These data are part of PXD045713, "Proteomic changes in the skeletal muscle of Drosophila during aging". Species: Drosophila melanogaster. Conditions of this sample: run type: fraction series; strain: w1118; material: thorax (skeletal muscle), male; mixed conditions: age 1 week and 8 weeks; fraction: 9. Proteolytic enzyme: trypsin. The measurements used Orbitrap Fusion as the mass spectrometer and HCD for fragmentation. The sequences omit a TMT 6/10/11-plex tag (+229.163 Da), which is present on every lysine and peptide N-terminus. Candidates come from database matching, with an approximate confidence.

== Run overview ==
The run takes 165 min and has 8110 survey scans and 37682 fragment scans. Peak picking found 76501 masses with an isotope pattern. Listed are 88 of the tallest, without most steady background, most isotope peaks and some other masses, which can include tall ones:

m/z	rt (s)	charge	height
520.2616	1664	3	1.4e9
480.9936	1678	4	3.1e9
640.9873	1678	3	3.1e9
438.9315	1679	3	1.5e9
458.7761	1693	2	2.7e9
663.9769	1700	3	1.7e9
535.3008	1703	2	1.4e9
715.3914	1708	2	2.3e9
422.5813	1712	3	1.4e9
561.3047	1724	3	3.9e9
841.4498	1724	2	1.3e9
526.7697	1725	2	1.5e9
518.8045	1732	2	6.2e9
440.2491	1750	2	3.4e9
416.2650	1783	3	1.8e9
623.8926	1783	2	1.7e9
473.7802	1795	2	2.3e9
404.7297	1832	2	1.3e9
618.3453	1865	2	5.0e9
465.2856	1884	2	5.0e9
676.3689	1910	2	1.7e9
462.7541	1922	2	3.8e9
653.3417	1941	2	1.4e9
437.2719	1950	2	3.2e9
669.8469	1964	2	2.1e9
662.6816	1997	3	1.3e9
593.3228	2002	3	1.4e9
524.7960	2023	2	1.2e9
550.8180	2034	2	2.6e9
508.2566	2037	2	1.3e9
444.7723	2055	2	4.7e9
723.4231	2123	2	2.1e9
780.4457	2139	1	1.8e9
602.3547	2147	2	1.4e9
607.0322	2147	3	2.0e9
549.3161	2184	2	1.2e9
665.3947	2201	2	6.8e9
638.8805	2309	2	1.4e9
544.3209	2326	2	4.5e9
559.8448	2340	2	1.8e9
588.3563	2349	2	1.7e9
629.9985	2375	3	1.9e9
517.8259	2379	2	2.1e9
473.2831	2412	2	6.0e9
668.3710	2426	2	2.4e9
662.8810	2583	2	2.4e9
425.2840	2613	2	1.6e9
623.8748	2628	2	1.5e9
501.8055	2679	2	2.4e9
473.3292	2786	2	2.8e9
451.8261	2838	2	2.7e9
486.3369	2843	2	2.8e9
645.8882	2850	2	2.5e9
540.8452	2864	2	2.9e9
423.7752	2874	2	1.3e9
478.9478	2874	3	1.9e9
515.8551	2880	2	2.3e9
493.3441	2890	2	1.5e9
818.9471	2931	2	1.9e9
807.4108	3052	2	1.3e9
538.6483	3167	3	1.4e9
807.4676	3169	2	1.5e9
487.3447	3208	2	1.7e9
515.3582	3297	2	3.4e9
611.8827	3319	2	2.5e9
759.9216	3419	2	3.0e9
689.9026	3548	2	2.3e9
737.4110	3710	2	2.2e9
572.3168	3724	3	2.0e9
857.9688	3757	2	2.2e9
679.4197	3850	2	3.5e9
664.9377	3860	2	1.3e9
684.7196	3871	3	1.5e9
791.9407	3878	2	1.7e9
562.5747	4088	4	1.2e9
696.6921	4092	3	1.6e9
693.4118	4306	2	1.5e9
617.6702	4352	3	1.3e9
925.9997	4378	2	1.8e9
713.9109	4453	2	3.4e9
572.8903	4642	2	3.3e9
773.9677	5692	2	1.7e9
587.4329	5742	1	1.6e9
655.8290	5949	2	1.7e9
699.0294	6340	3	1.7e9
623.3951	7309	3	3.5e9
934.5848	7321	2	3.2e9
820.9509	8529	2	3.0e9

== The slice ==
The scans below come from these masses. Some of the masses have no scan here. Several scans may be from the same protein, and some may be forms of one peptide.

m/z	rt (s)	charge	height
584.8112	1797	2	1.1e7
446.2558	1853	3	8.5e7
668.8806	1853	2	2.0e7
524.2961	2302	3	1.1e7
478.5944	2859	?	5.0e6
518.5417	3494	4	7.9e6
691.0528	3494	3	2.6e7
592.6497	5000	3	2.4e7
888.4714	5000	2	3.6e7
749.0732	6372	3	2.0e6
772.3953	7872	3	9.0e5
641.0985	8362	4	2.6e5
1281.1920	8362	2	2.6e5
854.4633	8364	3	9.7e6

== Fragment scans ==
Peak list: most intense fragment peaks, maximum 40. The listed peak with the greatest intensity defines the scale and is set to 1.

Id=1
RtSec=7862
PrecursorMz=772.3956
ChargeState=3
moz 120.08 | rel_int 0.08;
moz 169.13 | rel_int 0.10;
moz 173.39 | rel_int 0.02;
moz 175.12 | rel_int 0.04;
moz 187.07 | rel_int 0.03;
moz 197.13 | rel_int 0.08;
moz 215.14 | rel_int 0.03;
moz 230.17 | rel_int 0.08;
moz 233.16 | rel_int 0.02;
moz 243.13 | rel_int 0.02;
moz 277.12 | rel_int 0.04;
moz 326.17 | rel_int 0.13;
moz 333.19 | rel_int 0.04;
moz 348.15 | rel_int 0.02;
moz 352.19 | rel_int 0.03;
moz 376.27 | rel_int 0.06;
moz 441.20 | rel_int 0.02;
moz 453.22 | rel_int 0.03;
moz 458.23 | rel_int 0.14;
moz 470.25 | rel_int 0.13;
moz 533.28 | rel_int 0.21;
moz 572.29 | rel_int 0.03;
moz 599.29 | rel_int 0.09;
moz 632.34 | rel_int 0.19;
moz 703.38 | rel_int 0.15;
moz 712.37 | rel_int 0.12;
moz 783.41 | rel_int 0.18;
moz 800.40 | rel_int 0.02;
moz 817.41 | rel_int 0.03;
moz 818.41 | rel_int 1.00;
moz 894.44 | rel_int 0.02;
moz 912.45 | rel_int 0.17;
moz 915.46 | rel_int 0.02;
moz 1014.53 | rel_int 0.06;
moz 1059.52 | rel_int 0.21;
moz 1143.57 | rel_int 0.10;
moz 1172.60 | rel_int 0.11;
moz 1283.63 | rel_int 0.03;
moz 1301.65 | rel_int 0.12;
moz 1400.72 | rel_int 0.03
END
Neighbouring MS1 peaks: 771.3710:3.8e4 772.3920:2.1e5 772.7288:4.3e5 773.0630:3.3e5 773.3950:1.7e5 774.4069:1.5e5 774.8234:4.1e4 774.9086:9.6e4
Best hit: STDVADPVELFEAIEHSAR
Probability correct: 99%
Annotation: 175.12 is y1, 333.19 is y3, 470.25 is y4, 599.29 is y5, 712.37 is y6, 783.41 is y7, 912.45 is y8, 1059.52 is y9, 1172.60 is y10, 1301.65 is y11, 1400.72 is y12, 533.28 is b3, 632.34 is b4, 703.38 is b5, 818.41 is b6, 915.46 is b7, 1014.53 is b8, 1143.57 is b9, 453.22 is y4-NH3, 894.44 is y8-H2O, 1283.63 is y11-H2O, 800.40 is b6-H2O, 169.13 is int. PV-CO, 187.07 is int. AD, 197.13 is int. PV, 215.14 is int. EL-CO, 243.13 is int. EL, 277.12 is int. FE, 326.17 is int. PVE, 348.15 is int. FEA, 441.20 is int. DPVE, 120.08 is imm(F), 230.17 is whole tag

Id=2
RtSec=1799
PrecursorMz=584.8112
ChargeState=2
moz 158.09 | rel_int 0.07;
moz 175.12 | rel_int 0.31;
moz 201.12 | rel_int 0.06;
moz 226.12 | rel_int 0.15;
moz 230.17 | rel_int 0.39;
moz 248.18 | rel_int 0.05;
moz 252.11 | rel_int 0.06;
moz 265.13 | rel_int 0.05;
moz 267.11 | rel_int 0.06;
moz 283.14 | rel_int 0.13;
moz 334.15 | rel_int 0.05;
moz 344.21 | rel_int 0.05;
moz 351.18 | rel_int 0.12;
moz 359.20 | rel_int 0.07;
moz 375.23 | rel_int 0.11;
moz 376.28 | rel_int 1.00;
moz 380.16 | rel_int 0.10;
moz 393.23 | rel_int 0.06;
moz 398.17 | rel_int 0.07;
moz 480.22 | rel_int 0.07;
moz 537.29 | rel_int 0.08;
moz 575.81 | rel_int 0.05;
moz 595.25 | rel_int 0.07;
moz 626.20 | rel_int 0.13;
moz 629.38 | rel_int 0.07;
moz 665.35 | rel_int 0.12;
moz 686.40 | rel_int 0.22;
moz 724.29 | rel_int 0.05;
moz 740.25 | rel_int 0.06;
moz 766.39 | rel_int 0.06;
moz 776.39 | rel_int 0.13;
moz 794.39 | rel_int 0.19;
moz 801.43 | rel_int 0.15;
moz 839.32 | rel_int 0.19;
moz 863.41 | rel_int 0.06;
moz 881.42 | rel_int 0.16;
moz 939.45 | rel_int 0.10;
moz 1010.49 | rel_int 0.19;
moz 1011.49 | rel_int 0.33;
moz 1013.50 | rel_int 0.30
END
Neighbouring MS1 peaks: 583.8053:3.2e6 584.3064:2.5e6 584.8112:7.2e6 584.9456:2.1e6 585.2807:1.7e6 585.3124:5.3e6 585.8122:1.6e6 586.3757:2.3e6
Best hit: YGSQESLR
Probability correct: 99%
Annotation: 175.12 is y1, 375.23 is y3, 776.39 is y7, 393.23 is b1, 537.29 is b3, 665.35 is b4, 794.39 is b5, 881.42 is b6, 158.09 is y1-NH3, 863.41 is b6-H2O, 766.39 is a5, 575.81 is precursor-H2O 2+, 230.17 is whole tag

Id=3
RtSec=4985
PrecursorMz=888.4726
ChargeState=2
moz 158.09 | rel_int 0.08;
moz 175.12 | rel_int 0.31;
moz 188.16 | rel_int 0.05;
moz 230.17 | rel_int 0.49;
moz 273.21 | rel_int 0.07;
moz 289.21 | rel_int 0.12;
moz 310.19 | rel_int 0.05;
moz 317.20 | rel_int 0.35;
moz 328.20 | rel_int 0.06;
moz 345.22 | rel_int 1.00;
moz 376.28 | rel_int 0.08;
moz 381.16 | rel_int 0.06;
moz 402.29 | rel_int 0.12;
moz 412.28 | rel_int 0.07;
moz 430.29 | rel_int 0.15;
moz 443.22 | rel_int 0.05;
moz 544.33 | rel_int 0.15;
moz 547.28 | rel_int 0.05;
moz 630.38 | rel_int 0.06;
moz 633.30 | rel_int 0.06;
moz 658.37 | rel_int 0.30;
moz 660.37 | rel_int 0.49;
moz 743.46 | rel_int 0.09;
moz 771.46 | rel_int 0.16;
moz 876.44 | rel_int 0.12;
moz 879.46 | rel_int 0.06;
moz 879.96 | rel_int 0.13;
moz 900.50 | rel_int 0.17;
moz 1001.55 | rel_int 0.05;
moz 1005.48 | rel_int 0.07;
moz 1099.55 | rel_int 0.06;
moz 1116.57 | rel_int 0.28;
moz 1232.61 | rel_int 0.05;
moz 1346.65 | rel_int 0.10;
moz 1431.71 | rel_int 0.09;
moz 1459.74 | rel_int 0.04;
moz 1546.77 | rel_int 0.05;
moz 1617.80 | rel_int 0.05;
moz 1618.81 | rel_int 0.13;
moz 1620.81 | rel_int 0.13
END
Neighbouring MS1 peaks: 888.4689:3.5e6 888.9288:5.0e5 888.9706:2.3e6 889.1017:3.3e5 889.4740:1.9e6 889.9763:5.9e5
Best hit: SINNLETDLSDGLR
Probability correct: 99%
Annotation: 175.12 is y1, 345.22 is y3, 547.28 is y5, 660.37 is y6, 876.44 is y8, 1005.48 is y9, 1232.61 is y11, 1346.65 is y12, 1459.74 is y13, 317.20 is b1, 430.29 is b2, 544.33 is b3, 658.37 is b4, 771.46 is b5, 900.50 is b6, 1001.55 is b7, 1116.57 is b8, 1431.71 is b11, 158.09 is y1-NH3, 328.20 is y3-NH3, 443.22 is y4-NH3, 412.28 is b2-H2O, 1099.55 is b8-NH3, 289.21 is a1, 402.29 is a2, 630.38 is a4, 743.46 is a5, 879.46 is precursor-H2O 2+, 879.96 is precursor-NH3 2+, 230.17 is whole tag

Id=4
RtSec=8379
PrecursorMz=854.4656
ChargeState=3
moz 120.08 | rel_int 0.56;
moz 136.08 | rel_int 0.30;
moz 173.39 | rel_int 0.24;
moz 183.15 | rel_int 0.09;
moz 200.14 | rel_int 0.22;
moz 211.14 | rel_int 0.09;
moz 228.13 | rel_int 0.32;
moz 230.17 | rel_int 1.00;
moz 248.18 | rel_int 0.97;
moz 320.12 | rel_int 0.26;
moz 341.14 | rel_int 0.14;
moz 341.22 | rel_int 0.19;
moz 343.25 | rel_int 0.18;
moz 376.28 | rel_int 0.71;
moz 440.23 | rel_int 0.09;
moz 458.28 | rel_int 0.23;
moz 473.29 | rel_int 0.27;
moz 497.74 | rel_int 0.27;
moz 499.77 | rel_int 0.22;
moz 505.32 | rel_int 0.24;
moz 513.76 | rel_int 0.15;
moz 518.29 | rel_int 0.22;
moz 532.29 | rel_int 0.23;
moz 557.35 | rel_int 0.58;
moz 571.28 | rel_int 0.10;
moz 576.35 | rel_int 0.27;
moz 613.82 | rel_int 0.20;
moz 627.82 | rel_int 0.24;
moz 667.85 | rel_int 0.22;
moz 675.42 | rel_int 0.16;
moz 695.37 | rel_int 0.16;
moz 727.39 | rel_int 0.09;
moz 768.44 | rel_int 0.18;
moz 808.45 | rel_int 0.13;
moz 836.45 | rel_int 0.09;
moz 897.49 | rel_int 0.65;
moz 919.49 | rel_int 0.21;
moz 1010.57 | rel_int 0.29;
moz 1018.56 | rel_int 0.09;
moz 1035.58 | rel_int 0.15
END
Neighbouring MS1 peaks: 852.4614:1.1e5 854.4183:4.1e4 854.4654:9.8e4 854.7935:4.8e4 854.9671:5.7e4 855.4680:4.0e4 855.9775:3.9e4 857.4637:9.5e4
Best hit: VEVPNEIYEQLVDEVAEK
Probability correct: 99%
Annotation: 376.28 is y1, 505.32 is y2, 576.35 is y3, 675.42 is y4, 919.49 is y6, 1018.56 is y7, 458.28 is b2, 557.35 is b3, 768.44 is b5, 897.49 is b6, 1010.57 is b7, 341.14 is int. PNE, 341.22 is int. QLV, 136.08 is imm(Y), 230.17 is whole tag

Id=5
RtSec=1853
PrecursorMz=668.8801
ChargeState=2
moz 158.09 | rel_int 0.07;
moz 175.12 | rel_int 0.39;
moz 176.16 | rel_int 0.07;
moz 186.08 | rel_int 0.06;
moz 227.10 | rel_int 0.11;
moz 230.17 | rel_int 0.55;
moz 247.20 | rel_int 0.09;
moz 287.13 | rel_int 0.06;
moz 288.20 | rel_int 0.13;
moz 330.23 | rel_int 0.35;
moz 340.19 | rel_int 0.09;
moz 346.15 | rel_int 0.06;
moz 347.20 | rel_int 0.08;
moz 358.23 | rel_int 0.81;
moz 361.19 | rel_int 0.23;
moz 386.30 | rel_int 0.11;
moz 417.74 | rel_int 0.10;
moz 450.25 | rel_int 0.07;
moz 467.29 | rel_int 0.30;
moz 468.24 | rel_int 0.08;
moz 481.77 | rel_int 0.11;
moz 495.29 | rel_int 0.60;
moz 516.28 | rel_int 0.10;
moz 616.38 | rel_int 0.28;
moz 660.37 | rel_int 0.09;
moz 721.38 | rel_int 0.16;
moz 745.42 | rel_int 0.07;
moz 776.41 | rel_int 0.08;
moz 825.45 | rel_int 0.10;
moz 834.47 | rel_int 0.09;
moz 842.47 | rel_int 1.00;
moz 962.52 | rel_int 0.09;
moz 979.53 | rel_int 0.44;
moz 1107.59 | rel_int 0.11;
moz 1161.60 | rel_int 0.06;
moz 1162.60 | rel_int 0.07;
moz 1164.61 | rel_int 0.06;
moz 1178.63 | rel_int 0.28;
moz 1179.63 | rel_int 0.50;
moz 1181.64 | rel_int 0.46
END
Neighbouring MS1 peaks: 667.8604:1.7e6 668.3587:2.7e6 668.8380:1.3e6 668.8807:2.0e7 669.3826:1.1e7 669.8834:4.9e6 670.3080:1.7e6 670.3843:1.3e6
Best hit: QHPELQSLR
Probability correct: 99%
Annotation: 175.12 is y1, 288.20 is y2, 616.38 is y5, 745.42 is y6, 842.47 is y7, 979.53 is y8, 358.23 is b1, 495.29 is b2, 721.38 is b4, 361.19 is b4 2+, 834.47 is b5, 417.74 is b5 2+, 962.52 is b6, 481.77 is b6 2+, 158.09 is y1-NH3, 825.45 is y7-NH3, 516.28 is b7-H2O 2+, 330.23 is a1, 467.29 is a2, 660.37 is precursor-NH3 2+, 227.10 is int. PE, 340.19 is int. PEL, 468.24 is int. PELQ, 230.17 is whole tag

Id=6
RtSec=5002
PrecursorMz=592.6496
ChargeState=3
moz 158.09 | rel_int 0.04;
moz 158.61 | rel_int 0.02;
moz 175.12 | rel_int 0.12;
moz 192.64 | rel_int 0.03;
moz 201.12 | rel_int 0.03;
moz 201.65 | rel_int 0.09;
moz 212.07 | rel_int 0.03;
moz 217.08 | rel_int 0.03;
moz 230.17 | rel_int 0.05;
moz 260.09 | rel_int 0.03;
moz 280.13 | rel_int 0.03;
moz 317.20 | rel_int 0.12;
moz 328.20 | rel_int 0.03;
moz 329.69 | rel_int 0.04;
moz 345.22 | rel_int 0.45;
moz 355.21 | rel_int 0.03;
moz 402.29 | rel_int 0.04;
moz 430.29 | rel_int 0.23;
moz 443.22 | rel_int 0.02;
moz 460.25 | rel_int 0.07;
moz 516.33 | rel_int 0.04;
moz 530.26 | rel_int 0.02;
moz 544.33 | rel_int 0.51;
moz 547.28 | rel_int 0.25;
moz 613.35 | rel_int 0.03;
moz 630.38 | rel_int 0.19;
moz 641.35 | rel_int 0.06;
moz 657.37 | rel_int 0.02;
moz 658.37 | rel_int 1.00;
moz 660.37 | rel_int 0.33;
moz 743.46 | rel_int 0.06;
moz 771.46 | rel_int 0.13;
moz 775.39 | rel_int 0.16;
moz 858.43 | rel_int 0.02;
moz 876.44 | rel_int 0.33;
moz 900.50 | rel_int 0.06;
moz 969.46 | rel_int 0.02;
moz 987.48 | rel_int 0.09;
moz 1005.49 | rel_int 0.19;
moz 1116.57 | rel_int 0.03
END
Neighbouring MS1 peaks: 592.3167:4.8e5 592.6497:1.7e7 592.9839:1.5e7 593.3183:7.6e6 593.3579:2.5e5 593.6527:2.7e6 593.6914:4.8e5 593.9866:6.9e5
The same neutral mass as scan 3, at another charge and at about the same time. Recurring here: scan 3's b6, b8, y1, y3, y5, y6, y8 and y9.
Best hit: SINNLETDLSDGLR
Probability correct: 99%
Annotation: 175.12 is y1, 345.22 is y3, 460.25 is y4, 547.28 is y5, 660.37 is y6, 775.39 is y7, 876.44 is y8, 1005.49 is y9, 317.20 is b1, 430.29 is b2, 544.33 is b3, 658.37 is b4, 771.46 is b5, 900.50 is b6, 1116.57 is b8, 158.09 is y1-NH3, 328.20 is y3-NH3, 443.22 is y4-NH3, 530.26 is y5-NH3, 858.43 is y8-H2O, 987.48 is y9-H2O, 641.35 is b4-NH3, 402.29 is a2, 516.33 is a3, 630.38 is a4, 743.46 is a5, 201.12 is int. LS, 217.08 is int. TD, 260.09 is int. SDG, 230.17 is whole tag

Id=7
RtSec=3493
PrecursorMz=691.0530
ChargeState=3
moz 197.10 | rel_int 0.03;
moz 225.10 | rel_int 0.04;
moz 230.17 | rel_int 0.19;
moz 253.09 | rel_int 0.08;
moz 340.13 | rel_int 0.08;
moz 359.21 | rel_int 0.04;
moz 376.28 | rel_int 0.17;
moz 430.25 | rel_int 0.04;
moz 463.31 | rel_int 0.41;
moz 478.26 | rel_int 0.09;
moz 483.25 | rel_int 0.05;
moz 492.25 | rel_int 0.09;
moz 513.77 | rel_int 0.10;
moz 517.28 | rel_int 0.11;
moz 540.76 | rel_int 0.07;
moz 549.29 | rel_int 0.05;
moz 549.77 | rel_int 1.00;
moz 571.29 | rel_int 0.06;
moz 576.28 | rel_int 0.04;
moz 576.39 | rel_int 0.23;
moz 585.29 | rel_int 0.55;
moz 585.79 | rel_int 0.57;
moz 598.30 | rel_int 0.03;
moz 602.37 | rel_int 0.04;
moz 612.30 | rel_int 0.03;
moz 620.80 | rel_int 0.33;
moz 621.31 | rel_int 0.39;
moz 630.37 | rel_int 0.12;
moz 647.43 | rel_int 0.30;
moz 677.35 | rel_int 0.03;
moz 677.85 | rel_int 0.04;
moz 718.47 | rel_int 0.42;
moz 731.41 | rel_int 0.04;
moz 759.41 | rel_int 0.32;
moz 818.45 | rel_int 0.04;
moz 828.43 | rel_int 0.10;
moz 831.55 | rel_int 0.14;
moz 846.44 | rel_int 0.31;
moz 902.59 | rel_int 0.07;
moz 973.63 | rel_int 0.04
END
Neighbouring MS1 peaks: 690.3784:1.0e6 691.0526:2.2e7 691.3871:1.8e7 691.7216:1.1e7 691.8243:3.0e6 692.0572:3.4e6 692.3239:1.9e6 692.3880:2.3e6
Best hit: EASLESHDAAIAAISK
Probability correct: 99%
Annotation: 376.28 is y1, 463.31 is y2, 576.39 is y3, 647.43 is y4, 718.47 is y5, 831.55 is y6, 902.59 is y7, 973.63 is y8, 359.21 is b1, 430.25 is b2, 517.28 is b3, 630.37 is b4, 759.41 is b5, 846.44 is b6, 492.25 is b7 2+, 549.77 is b8 2+, 585.29 is b9 2+, 620.80 is b10 2+, 677.35 is b11 2+, 828.43 is b6-H2O, 483.25 is b7-H2O 2+, 540.76 is b8-H2O 2+, 576.28 is b9-H2O 2+, 602.37 is a4, 731.41 is a5, 818.45 is a6, 197.10 is int. SH-CO, 225.10 is int. SH, 253.09 is int. HD, 340.13 is int. SHD, 230.17 is whole tag, 585.79 is b9 2+ iso1, 621.31 is b10 2+ iso1, 677.85 is b11 2+ iso1

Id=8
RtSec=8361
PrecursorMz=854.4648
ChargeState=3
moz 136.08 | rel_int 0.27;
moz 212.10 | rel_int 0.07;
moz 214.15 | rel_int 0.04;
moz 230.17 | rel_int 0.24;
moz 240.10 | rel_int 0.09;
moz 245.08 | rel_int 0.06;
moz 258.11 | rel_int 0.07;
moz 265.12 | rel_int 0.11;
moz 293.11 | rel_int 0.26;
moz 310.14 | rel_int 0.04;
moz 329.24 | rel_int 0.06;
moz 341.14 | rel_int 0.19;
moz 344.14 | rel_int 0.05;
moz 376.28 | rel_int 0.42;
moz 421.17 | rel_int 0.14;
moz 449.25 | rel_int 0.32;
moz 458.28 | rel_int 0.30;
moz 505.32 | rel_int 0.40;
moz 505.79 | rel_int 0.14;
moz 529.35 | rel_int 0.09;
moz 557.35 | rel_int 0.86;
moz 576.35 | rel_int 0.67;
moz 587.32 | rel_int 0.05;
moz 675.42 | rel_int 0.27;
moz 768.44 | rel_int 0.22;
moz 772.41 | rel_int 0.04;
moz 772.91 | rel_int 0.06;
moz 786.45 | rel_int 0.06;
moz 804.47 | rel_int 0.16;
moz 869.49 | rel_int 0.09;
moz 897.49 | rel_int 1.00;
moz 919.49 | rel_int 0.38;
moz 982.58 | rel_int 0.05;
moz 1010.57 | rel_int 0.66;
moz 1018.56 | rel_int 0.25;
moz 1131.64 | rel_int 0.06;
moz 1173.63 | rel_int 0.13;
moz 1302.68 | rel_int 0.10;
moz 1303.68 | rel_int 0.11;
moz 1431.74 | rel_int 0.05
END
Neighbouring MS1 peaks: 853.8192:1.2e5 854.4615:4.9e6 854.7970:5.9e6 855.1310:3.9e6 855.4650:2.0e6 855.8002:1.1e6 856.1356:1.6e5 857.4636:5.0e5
Same precursor as scan 4 and at about the same time. Shared peaks include scan 4's b6, b7, y1, y2, y3, y4, y6 and y7.
Best hit: VEVPNEIYEQLVDEVAEK
Probability correct: 99%
Annotation: 376.28 is y1, 505.32 is y2, 576.35 is y3, 675.42 is y4, 804.47 is y5, 919.49 is y6, 1018.56 is y7, 1131.64 is y8, 329.24 is b1, 458.28 is b2, 557.35 is b3, 768.44 is b5, 897.49 is b6, 1010.57 is b7, 1173.63 is b8, 1302.68 is b9, 786.45 is y5-H2O, 529.35 is a3, 869.49 is a6, 982.58 is a7, 212.10 is int. PN, 240.10 is int. EQ-H2O, 245.08 is int. DE, 258.11 is int. EQ, 265.12 is int. YE-CO, 293.11 is int. YE, 341.14 is int. PNE, 344.14 is int. VDE, 421.17 is int. YEQ, 136.08 is imm(Y), 230.17 is whole tag, 1303.68 is b9 iso1

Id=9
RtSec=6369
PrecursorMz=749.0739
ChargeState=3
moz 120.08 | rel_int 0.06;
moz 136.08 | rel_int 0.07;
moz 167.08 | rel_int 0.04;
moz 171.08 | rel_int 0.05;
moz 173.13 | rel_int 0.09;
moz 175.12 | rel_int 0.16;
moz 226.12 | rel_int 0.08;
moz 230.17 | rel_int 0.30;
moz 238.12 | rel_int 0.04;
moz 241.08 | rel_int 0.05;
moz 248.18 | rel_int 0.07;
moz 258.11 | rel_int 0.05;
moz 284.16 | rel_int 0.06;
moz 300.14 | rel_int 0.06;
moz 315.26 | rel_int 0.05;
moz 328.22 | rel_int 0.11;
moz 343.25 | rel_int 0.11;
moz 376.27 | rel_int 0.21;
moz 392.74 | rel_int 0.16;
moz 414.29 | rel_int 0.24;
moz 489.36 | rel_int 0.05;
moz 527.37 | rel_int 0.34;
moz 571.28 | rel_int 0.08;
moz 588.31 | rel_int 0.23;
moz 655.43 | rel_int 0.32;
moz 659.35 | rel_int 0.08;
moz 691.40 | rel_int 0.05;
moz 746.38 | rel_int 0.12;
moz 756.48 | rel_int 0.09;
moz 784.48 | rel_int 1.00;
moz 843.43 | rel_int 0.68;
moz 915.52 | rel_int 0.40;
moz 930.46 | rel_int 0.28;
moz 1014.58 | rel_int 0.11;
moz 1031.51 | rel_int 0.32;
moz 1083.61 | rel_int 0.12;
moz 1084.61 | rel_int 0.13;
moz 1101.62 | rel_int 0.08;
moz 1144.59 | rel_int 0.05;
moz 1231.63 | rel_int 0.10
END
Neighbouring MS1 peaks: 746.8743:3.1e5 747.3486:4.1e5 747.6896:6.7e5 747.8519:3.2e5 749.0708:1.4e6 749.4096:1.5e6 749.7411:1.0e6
Best hit: LAIQEMVSLTSPSAPQTSR
Probability correct: 99%
Annotation: 175.12 is y1, 588.31 is y5, 659.35 is y6, 746.38 is y7, 843.43 is y8, 930.46 is y9, 1031.51 is y10, 1144.59 is y11, 1231.63 is y12, 343.25 is b1, 414.29 is b2, 527.37 is b3, 655.43 is b4, 784.48 is b5, 915.52 is b6, 1014.58 is b7, 1101.62 is b8, 571.28 is y5-NH3, 1083.61 is b8-H2O, 315.26 is a1, 756.48 is a5, 226.12 is int. PQ, 258.11 is int. QE, 230.17 is whole tag, 1084.61 is b8-H2O iso1

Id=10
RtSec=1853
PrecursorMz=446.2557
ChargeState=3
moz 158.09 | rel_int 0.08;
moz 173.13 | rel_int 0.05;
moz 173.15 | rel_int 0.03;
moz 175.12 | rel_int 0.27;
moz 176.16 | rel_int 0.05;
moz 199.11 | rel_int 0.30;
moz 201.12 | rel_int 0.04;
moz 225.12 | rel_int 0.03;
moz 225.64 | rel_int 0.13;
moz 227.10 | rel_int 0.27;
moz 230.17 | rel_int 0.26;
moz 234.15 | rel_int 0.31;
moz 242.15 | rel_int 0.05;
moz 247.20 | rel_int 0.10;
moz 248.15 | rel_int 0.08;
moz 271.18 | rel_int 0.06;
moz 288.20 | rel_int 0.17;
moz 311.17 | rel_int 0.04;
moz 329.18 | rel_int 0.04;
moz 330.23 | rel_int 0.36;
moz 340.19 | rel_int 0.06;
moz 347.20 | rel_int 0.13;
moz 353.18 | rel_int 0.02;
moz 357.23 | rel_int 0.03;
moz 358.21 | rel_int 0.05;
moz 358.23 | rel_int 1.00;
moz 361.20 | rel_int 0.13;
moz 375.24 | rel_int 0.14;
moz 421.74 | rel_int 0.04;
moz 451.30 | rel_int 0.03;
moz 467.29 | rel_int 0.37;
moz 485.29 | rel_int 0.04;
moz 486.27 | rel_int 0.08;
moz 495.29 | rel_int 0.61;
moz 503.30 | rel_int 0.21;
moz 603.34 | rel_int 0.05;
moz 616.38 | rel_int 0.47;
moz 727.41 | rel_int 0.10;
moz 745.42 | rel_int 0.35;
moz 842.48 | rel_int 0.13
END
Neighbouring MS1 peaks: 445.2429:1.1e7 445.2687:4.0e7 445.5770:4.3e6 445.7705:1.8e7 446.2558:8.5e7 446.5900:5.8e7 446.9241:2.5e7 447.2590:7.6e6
The same neutral mass as scan 5, at another charge and at about the same time. The peaks in common include that scan's b1, b2, b4 2+, y1, y2, y5, y6 and y7.
Best hit: QHPELQSLR
Probability correct: 99%
Annotation: 175.12 is y1, 288.20 is y2, 375.24 is y3, 503.30 is y4, 616.38 is y5, 745.42 is y6, 842.48 is y7, 421.74 is y7 2+, 358.23 is b1, 495.29 is b2, 248.15 is b2 2+, 361.20 is b4 2+, 158.09 is y1-NH3, 271.18 is y2-NH3, 357.23 is y3-H2O, 485.29 is y4-H2O, 486.27 is y4-NH3, 727.41 is y6-H2O, 330.23 is a1, 467.29 is a2, 173.13 is int. SL-CO, 199.11 is int. PE-CO, 201.12 is int. SL, 227.10 is int. PE, 242.15 is int. LQ, 311.17 is int. LQS-H2O, 329.18 is int. LQS, 340.19 is int. PEL, 230.17 is whole tag

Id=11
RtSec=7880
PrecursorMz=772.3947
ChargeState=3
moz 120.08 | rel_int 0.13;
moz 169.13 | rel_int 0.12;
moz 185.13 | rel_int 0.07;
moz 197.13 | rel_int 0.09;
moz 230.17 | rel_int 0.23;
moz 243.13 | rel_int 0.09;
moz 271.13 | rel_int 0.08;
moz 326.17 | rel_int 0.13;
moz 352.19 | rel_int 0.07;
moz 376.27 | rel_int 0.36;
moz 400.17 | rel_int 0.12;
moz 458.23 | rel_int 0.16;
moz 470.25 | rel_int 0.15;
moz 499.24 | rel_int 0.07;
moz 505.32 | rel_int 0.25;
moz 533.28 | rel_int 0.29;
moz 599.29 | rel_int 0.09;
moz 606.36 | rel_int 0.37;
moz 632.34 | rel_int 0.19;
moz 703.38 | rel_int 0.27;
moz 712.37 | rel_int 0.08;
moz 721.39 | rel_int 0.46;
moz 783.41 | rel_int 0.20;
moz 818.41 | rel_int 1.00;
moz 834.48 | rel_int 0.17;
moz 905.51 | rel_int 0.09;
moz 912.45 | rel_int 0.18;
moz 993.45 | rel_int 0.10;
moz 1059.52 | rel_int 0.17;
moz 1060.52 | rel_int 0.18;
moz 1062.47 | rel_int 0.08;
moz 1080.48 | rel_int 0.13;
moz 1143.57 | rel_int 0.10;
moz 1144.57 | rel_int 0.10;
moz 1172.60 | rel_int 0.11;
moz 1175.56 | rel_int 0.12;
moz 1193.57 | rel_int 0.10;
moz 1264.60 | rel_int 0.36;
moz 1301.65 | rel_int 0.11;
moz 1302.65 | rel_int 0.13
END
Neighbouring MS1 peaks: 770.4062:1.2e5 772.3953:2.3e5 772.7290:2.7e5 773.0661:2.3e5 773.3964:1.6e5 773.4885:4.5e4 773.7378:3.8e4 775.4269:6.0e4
Same precursor as scan 1 and at about the same time. The peaks in common include scan 1's y4, y5, y6, y7, y8, y9, y10 and y11.
Best hit: STDVADPVELFEAIEHSAR
Probability correct: 99%
Annotation: 470.25 is y4, 599.29 is y5, 712.37 is y6, 783.41 is y7, 912.45 is y8, 1059.52 is y9, 1172.60 is y10, 1301.65 is y11, 533.28 is b3, 632.34 is b4, 703.38 is b5, 818.41 is b6, 1143.57 is b9, 169.13 is int. PV-CO, 185.13 is int. AI, 197.13 is int. PV, 243.13 is int. EL, 326.17 is int. PVE, 120.08 is imm(F), 230.17 is whole tag, 1060.52 is y9 iso1, 1144.57 is b9 iso1, 1302.65 is y11 iso1

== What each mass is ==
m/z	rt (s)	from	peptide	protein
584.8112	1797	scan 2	YGSQESLR	Liprin-alpha
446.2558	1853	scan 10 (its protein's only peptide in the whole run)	QHPELQSLR	atl (rests on one peptide)
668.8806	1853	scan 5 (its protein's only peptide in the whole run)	QHPELQSLR	atl (rests on one peptide)
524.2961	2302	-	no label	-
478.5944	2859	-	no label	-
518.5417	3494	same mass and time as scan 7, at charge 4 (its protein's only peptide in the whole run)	EASLESHDAAIAAISK	VhaAC45 (rests on one peptide)
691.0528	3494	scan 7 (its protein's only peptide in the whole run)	EASLESHDAAIAAISK	VhaAC45 (rests on one peptide)
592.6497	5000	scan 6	SINNLETDLSDGLR	cher
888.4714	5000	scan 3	SINNLETDLSDGLR	cher
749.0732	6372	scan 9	LAIQEMVSLTSPSAPQTSR	Liprin-alpha
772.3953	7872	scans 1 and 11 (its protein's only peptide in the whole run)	STDVADPVELFEAIEHSAR	Agps (rests on one peptide)
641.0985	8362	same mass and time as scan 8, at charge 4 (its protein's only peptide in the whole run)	VEVPNEIYEQLVDEVAEK	Orct (rests on one peptide)
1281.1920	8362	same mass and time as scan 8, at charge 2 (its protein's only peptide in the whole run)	VEVPNEIYEQLVDEVAEK	Orct (rests on one peptide)
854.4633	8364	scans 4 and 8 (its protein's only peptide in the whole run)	VEVPNEIYEQLVDEVAEK	Orct (rests on one peptide)

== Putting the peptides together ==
- Scans 2 and 9: 2 peptides of Liprin-alpha, isoform E (Liprin-alpha, M9PCD4). These scans cover residues 807-814 and 1003-1021 of its 1214 residues.